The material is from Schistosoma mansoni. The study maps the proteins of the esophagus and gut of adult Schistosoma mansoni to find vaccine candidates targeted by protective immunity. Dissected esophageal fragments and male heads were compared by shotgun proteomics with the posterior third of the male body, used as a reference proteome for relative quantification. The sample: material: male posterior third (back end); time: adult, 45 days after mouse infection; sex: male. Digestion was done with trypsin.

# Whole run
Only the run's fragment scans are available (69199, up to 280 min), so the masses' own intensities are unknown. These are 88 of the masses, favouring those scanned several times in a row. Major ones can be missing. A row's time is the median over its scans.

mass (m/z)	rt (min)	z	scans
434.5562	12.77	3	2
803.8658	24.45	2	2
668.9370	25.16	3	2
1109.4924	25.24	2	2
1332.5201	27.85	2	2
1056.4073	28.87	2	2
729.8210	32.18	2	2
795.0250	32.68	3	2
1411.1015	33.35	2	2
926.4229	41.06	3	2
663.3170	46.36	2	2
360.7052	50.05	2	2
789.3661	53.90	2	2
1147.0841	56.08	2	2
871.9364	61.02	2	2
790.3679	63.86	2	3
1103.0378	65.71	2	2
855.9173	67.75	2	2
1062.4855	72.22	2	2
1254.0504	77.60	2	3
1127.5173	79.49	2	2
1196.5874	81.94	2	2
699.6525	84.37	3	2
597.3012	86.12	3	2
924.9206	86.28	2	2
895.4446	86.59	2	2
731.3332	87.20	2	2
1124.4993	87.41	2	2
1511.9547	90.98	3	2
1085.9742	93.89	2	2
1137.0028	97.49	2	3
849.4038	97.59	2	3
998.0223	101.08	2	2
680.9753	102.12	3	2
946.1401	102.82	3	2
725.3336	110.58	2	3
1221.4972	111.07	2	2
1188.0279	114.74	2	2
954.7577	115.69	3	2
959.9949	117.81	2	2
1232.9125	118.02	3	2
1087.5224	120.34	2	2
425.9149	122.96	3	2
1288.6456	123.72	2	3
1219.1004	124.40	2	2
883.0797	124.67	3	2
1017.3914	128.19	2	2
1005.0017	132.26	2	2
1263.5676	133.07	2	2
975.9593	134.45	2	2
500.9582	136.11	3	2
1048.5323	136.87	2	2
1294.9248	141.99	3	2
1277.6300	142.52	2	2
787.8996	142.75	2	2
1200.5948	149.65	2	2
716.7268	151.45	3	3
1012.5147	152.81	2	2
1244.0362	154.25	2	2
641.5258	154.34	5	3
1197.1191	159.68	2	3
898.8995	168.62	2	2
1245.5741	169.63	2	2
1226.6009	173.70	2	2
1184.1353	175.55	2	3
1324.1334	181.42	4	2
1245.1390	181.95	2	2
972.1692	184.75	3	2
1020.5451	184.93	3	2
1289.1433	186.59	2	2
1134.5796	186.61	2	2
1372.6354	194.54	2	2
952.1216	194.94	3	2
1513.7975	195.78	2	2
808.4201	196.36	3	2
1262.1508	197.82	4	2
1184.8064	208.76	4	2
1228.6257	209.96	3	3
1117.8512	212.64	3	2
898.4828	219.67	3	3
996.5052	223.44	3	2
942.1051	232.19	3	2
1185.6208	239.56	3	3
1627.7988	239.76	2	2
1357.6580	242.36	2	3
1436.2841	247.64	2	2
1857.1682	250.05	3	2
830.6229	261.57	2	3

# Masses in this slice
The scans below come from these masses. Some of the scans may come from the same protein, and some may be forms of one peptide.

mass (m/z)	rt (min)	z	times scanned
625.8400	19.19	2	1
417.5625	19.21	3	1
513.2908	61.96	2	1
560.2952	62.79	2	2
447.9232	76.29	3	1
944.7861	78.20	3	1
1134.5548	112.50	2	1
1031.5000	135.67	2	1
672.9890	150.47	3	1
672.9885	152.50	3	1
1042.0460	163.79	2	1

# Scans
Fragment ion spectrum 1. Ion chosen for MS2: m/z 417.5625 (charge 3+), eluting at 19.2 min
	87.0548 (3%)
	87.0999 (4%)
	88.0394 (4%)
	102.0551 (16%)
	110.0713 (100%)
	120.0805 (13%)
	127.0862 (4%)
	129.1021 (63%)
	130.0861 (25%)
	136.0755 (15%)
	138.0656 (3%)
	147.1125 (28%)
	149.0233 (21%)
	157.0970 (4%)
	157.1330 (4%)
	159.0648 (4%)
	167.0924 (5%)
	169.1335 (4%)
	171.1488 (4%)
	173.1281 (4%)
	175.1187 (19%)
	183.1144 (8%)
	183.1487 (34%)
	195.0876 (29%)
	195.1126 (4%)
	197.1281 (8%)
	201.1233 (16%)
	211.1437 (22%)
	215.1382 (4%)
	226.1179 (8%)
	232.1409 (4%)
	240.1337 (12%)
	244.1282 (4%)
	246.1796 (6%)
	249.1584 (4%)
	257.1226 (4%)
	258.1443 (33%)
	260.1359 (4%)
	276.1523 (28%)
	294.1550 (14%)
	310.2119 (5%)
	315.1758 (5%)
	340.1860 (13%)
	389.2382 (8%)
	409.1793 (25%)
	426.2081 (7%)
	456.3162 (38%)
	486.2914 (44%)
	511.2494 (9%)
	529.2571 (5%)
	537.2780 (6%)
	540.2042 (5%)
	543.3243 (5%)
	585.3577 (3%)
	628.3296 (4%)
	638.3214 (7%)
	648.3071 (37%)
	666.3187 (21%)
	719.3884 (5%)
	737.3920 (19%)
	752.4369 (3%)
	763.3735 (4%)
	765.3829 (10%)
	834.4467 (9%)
Fragment assignments:
immonium D 88.0394
immonium E 102.0551
immonium H 110.0713
y1-H2O 129.1021
y1-NH3 130.0861
y1 147.1125
int. GV 157.0970
a2 167.0924
int. VP-CO 169.1335
int. PI-CO 183.1487
b2 195.0876
int. VP 197.1281
int. PI 211.1437
int. DK 244.1282
y2-H2O 258.1443
b5-H2O²⁺ 260.1359
y2 276.1523
b3 294.1550
int. VPI 310.2119
int. PIE 340.1860
y3 389.2382
b4 409.1793
y4 486.2914
b5 537.2780
y5 585.3577
a6 638.3214
b6-H2O 648.3071
b6 666.3187
a7 737.3920
b7 765.3829
Sequences that fit:
- HGVDKEVPIEK 0.99
Source protein: Microtubule-associated protein RP/EB family member 1 (G4VQH7)

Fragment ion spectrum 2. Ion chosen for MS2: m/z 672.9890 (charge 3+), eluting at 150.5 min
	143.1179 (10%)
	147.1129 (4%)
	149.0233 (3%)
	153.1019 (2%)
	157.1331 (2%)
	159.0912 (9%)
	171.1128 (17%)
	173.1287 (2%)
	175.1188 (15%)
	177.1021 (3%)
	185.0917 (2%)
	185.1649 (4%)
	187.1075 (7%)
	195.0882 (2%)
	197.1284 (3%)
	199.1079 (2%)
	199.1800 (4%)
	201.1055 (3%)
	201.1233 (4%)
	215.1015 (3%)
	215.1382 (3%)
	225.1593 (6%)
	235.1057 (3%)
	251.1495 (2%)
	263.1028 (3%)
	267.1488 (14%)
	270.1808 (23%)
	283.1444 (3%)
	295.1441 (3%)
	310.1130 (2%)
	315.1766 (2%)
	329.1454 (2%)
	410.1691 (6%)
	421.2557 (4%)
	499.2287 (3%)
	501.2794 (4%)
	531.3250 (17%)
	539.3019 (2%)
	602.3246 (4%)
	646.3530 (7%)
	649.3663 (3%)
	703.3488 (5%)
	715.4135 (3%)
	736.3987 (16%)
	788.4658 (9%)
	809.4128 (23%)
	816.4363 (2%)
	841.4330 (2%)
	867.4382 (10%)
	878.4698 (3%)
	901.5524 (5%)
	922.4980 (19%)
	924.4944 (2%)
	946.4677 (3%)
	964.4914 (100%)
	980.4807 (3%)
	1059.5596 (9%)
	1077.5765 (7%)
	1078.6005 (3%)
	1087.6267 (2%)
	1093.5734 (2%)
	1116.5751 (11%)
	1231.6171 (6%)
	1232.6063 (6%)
Fragment assignments:
y1 175.1188
a2 267.1488
b2 295.1441
int. DGH 310.1130
int. DVN 329.1454
b3 410.1691
y5 531.3250
y6 646.3530
y7 809.4128
y8 922.4980
y9 1059.5596
y10 1116.5751
y11 1231.6171
Sequences that fit:
- FFDVNYDGHLYDALTAR 0.99
Source protein: Microtubule-associated protein RP/EB family member 1 (G4VQH7)

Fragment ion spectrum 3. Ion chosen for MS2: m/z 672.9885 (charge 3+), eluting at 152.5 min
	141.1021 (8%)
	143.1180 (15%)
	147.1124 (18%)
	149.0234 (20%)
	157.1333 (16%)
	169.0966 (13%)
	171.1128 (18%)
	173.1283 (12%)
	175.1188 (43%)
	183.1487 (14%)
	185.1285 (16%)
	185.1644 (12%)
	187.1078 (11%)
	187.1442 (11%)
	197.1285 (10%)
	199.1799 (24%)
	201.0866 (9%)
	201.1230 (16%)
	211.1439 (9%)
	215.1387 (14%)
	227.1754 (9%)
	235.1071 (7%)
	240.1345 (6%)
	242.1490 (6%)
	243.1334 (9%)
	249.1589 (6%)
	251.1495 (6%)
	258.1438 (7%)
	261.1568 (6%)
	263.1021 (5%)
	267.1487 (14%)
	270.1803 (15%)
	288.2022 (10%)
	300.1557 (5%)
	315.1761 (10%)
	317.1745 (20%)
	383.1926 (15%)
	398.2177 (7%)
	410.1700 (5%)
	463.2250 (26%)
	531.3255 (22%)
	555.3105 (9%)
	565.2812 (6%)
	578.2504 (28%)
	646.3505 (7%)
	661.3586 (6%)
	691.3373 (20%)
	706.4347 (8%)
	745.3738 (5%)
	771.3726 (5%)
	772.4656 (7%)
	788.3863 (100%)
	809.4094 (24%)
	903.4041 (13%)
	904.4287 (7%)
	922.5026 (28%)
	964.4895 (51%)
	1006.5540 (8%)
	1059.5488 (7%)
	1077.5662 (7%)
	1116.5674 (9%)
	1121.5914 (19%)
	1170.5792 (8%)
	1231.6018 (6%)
Same precursor as scan 2, but 2 min later. Recurring here: scan 2's y1, y5, y6, y7, y8, y9, y10 and y11.
Fragment assignments:
y1 175.1188
a2 267.1487
b3 410.1700
y5 531.3255
y6 646.3505
y7 809.4094
y8 922.5026
y9 1059.5488
y10 1116.5674
y11 1231.6018
Sequences that fit:
- FFDVNYDGHLYDALTAR 0.99
Source protein: Microtubule-associated protein RP/EB family member 1 (G4VQH7)

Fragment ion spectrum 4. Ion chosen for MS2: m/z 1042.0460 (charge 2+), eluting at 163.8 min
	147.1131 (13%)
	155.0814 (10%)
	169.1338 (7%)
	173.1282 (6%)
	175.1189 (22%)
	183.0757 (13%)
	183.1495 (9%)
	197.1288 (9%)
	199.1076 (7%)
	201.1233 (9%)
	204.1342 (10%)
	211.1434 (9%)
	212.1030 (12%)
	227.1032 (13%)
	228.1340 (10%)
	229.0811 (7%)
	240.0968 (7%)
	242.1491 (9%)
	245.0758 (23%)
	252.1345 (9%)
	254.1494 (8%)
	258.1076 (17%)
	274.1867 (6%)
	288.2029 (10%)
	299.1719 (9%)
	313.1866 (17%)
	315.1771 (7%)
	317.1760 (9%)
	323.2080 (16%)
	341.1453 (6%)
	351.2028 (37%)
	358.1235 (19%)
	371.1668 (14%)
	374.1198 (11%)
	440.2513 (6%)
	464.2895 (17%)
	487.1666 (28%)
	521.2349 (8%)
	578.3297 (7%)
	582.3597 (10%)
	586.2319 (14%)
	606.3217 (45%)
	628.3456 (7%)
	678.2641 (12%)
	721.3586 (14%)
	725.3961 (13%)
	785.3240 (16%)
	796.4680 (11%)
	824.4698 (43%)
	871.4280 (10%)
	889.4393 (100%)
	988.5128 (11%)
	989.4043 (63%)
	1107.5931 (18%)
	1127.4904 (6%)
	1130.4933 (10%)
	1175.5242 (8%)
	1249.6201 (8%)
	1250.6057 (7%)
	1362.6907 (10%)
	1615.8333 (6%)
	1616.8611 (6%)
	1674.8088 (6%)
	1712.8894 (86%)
Fragment assignments:
y1 147.1131
b2-H2O 183.0757
y2 204.1342
b3-H2O 240.0968
int. AGL 242.1491
int. PPG 252.1345
int. PGV 254.1494
b3 258.1076
int. PADG 341.1453
y3 351.2028
int. PPGVI 464.2895
int. PPGVIN 578.3297
y6 606.3217
int. PGVINF 628.3456
y7 721.3586
y9-H2O 871.4280
y9 889.4393
y10 988.5128
y12 1249.6201
y13 1362.6907
y16 1615.8333
y17 1712.8894
Sequences that fit:
- EAGLPPGVINFVPADGPTFGK 0.99
Source protein: Multifunctional fusion protein (A0A3Q0KGZ5)

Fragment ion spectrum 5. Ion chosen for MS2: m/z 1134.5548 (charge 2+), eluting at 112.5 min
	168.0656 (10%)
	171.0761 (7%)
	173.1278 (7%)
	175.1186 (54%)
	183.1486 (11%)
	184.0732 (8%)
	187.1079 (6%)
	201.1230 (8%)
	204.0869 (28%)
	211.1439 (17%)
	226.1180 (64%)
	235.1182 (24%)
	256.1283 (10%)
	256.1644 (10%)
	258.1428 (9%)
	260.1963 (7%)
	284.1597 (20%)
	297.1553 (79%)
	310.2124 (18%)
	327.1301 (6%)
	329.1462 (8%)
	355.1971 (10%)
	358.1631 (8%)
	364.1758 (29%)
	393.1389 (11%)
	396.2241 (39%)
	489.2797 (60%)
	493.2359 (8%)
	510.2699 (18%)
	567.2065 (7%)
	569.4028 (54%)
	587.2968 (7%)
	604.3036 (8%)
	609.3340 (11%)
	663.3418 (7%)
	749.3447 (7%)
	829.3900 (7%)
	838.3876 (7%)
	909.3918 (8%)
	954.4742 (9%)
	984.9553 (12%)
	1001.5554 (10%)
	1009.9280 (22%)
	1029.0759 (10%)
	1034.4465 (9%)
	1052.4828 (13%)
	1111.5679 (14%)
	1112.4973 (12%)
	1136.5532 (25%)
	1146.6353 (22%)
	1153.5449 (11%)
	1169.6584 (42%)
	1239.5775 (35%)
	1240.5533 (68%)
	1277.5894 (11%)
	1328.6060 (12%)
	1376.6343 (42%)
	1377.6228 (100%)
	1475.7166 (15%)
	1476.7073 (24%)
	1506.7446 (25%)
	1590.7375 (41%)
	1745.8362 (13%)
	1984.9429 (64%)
Fragment assignments:
b2 171.0761
y1 175.1186
a3 256.1644
b3 284.1597
int. PQA 297.1553
int. GIPQ 396.2241
y4 489.2797
int. PQAVN 510.2699
y5 604.3036
int. PQAVNV 609.3340
y9-NH3 1034.4465
y12 1376.6343
y18 1984.9429
Sequences that fit:
- [+42.0106]-AGIPQAVNVHSTSQMTDNLSR 0.90
Source protein: Microtubule-associated protein RP/EB family member 1 (G4VQH7)

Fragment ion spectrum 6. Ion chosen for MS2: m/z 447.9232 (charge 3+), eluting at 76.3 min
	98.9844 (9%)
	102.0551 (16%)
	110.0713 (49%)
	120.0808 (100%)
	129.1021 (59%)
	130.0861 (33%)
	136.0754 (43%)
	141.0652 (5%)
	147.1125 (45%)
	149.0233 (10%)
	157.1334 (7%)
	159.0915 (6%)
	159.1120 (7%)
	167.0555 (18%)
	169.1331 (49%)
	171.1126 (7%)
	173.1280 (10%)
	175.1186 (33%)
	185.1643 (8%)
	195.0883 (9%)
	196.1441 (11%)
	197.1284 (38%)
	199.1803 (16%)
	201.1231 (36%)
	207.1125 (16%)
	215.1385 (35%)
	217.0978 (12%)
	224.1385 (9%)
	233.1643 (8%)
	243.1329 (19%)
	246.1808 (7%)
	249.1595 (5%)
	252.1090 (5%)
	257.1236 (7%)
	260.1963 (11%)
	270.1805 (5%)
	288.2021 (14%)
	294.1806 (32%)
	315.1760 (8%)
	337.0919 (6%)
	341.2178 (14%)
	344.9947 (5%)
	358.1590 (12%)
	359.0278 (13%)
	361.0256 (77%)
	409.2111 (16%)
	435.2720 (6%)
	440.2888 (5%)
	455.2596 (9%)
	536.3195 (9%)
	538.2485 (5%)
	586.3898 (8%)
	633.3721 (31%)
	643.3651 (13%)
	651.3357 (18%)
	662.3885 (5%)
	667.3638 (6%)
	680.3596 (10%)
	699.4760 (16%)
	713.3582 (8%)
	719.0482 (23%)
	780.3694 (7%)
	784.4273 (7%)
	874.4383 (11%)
Fragment assignments:
immonium E 102.0551
immonium H 110.0713
y1-H2O 129.1021
y1-NH3 130.0861
immonium Y 136.0754
y1 147.1125
b2-H2O 224.1385
y2 260.1963
y6²⁺ 409.2111
y5 680.3596
y7 874.4383
Sequences that fit:
- QLLLGHYEQLK 0.99
Source protein: Multifunctional fusion protein (A0A3Q0KGZ5)

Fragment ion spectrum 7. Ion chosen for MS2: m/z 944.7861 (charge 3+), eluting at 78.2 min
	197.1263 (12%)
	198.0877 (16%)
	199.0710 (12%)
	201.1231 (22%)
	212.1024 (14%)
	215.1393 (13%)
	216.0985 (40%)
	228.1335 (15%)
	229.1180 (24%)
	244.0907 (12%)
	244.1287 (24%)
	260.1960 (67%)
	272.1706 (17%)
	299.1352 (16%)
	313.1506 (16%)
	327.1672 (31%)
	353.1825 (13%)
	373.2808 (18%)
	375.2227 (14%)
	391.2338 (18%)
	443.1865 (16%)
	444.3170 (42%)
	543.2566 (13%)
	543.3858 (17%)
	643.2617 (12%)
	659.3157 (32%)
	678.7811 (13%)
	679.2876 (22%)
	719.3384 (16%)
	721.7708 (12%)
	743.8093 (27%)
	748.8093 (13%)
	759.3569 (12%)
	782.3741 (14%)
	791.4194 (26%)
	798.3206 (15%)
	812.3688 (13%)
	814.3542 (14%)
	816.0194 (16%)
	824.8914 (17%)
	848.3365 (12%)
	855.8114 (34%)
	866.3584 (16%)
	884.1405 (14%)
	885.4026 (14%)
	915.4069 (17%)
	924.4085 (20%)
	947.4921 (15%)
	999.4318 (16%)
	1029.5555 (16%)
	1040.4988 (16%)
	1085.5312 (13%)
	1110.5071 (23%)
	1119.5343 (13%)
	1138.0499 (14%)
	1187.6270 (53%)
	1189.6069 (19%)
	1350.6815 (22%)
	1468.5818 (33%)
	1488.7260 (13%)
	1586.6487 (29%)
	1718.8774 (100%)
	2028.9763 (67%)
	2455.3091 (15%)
Fragment assignments:
int. SAG-H2O 198.0877
int. SAG 216.0985
int. AGD 244.0907
int. SGV 244.1287
y2 260.1960
b3-H2O 299.1352
int. PTN 313.1506
y3 373.2808
b5-H2O 443.1865
y4 444.3170
y5 543.3858
b16-H2O²⁺ 814.3542
y10 1029.5555
y12 1187.6270
y13 1350.6815
Sequences that fit:
- TSQSGVSGTPTNNNHYSAGDNAEVAILK 0.90
Source protein: Microtubule-associated protein RP/EB family member 1 (G4VQH7)

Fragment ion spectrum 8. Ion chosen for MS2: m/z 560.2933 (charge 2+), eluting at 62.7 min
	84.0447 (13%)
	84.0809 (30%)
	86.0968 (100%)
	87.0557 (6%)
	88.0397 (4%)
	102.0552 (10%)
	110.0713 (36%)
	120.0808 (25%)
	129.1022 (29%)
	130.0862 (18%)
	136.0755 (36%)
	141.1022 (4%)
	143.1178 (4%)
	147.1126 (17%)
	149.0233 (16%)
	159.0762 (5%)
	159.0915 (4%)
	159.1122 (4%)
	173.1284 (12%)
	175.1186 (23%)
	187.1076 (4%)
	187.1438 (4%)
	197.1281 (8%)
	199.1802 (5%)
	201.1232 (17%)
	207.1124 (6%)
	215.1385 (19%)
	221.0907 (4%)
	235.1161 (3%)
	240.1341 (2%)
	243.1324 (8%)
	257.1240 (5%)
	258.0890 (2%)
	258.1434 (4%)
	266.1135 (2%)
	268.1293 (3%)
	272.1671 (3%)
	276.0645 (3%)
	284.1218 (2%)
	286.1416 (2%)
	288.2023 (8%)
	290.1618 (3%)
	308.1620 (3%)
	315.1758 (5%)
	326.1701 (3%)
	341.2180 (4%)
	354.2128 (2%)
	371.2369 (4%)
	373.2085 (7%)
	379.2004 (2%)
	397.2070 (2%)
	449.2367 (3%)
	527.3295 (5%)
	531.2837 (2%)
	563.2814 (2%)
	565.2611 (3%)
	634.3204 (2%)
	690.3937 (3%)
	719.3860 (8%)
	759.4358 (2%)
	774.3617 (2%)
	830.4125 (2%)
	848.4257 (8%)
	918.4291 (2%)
Fragment assignments:
immonium E-H2O 84.0447
immonium L/I 86.0968
immonium E 102.0552
b2 159.0762
y1 175.1186
y5-NH3²⁺ 308.1620
y6 719.3860
y7-H2O 830.4125
y7 848.4257
Sequences that fit:
- SAIESC[+57.0215]LIAR 0.90
Source protein: Multifunctional fusion protein (A0A3Q0KGZ5)

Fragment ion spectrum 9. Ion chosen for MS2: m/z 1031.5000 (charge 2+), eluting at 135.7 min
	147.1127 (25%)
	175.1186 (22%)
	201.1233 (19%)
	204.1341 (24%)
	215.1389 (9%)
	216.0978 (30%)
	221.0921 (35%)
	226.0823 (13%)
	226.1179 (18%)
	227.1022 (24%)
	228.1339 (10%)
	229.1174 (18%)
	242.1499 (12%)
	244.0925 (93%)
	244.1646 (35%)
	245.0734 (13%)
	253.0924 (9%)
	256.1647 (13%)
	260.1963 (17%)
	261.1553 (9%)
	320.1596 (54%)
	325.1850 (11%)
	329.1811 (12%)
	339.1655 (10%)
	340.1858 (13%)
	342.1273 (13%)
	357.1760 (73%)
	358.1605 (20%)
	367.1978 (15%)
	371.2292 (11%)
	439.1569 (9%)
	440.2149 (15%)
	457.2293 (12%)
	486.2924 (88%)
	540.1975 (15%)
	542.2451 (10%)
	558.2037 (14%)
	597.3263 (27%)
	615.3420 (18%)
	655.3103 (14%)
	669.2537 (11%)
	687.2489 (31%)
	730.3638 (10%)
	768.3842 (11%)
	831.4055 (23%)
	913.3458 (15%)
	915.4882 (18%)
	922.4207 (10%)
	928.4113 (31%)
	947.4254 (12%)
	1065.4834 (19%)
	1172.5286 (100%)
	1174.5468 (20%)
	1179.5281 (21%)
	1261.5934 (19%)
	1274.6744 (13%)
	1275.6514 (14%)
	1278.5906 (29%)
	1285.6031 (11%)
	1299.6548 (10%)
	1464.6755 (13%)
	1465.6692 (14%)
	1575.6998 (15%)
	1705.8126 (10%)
Fragment assignments:
y1 147.1127
y2 204.1341
a2 216.0978
b2-H2O 226.0823
b2 244.0925
a3 329.1811
b3-H2O 339.1655
b3 357.1760
y3 367.1978
y6 655.3103
y7 768.3842
y8 928.4113
y9 1065.4834
y10 1179.5281
y11 1278.5906
y12 1464.6755
y12 iso1 1465.6692
y13-NH3 1575.6998
y14 1705.8126
Sequences that fit:
- NEIIQWVNHC[+57.0215]LNSSYGK 0.90
Source protein: Microtubule-associated protein RP/EB family member 1 (G4VQH7)

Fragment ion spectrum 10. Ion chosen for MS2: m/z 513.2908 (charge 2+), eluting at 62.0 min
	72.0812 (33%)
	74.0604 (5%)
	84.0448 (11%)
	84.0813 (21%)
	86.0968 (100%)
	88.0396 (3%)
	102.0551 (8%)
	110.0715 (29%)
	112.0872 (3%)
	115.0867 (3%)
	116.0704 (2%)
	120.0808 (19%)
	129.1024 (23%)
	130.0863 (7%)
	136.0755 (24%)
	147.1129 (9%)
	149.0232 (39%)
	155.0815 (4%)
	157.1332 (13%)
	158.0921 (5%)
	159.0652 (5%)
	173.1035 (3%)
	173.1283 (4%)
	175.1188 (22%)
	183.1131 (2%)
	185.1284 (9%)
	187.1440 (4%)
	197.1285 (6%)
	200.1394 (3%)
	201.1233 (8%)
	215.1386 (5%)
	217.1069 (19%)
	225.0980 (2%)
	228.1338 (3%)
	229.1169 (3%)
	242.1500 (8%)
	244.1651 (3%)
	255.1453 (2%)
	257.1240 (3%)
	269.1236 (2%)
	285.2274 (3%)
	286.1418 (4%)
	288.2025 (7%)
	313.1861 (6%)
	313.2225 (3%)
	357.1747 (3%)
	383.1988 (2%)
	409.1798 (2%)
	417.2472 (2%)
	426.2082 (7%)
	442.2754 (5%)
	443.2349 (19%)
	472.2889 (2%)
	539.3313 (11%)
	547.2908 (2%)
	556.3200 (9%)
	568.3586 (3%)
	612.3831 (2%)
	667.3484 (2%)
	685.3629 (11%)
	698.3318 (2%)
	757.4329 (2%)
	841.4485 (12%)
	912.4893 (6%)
Fragment assignments:
immonium V 72.0812
immonium E-H2O 84.0448
immonium L/I 86.0968
immonium E 102.0551
immonium R-NH3 112.0872
int. PG 155.0815
a2 157.1332
y1-NH3 158.0921
y1 175.1188
b2 185.1284
int. VE-CO 201.1233
int. AGV 228.1338
int. VE 229.1169
b3 242.1500
int. PGN 269.1236
int. GVE 286.1418
int. AGVE 357.1747
y4-NH3 426.2082
y4 443.2349
y5 556.3200
y6-H2O 667.3484
y6 685.3629
y8 841.4485
y9 912.4893
Sequences that fit:
- IAGVEIPGNR 0.99
Source protein: Putative cyclin (G4V5I6)

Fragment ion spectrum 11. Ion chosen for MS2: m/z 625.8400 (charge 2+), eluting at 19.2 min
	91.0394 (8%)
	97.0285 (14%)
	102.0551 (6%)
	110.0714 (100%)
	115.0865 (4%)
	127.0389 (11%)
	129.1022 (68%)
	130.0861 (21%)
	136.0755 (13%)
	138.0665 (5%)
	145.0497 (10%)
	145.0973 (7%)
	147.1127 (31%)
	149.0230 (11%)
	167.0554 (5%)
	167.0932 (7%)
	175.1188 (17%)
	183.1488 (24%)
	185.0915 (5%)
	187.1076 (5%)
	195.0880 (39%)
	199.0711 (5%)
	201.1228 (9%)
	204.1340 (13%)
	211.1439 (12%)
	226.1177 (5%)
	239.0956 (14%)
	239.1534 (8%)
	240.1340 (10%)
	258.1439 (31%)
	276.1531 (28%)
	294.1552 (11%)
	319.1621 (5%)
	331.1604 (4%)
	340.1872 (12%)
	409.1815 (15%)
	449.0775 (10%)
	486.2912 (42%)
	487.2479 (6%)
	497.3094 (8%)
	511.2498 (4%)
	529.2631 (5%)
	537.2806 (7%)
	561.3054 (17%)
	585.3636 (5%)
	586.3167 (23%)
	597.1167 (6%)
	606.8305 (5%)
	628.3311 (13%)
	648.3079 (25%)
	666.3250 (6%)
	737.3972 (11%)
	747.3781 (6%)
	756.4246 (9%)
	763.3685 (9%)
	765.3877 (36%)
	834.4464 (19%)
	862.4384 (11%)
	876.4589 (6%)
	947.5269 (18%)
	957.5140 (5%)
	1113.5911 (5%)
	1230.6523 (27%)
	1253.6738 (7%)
Same neutral mass as scan 1, at another charge and at about the same time. Recurring here: that scan's b4, b5, b6, b7, y1, y2, y4 and y5.
Fragment assignments:
immonium E 102.0551
immonium H 110.0714
y1-H2O 129.1022
y1-NH3 130.0861
y1 147.1127
a2 167.0932
int. PI-CO 183.1488
b2 195.0880
int. PI 211.1439
y2-H2O 258.1439
y2 276.1531
b3 294.1552
int. PIE 340.1872
b4 409.1815
y4 486.2912
b5 537.2806
y5 585.3636
b6-H2O 648.3079
b6 666.3250
a7 737.3972
b7-H2O 747.3781
b7 765.3877
a8 834.4464
b8 862.4384
y8 957.5140
Sequences that fit:
- HGVDKEVPIEK 0.99
Source protein: Microtubule-associated protein RP/EB family member 1 (G4VQH7)

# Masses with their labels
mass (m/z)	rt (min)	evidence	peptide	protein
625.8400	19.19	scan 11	HGVDKEVPIEK	Microtubule-associated protein RP/EB family member 1 (G4VQH7)
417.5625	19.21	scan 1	HGVDKEVPIEK	Microtubule-associated protein RP/EB family member 1 (G4VQH7)
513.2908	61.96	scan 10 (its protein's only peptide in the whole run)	IAGVEIPGNR	Putative cyclin (G4V5I6) (rests on one peptide)
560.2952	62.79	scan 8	SAIESC[+57.0215]LIAR	Multifunctional fusion protein (A0A3Q0KGZ5)
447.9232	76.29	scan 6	QLLLGHYEQLK	Multifunctional fusion protein (A0A3Q0KGZ5)
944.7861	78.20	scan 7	TSQSGVSGTPTNNNHYSAGDNAEVAILK	Microtubule-associated protein RP/EB family member 1 (G4VQH7)
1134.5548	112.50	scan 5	[+42.0106]-AGIPQAVNVHSTSQMTDNLSR	Microtubule-associated protein RP/EB family member 1 (G4VQH7)
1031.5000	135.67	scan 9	NEIIQWVNHC[+57.0215]LNSSYGK	Microtubule-associated protein RP/EB family member 1 (G4VQH7)
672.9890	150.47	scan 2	FFDVNYDGHLYDALTAR	Microtubule-associated protein RP/EB family member 1 (G4VQH7)
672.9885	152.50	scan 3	FFDVNYDGHLYDALTAR	Microtubule-associated protein RP/EB family member 1 (G4VQH7)
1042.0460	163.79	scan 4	EAGLPPGVINFVPADGPTFGK	Multifunctional fusion protein (A0A3Q0KGZ5)

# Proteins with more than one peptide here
- Scans 1, 2, 3, 5, 7, 9 and 11: 5 peptides of Microtubule-associated protein RP/EB family member 1 (G4VQH7). These scans cover residues 2-39, 90-100, 119-135 and 177-204 of its 276 residues.
- Scans 4, 6 and 8: 3 peptides of Multifunctional fusion protein (A0A3Q0KGZ5). These scans cover residues 103-112, 250-270 and 365-375 of its 535 residues.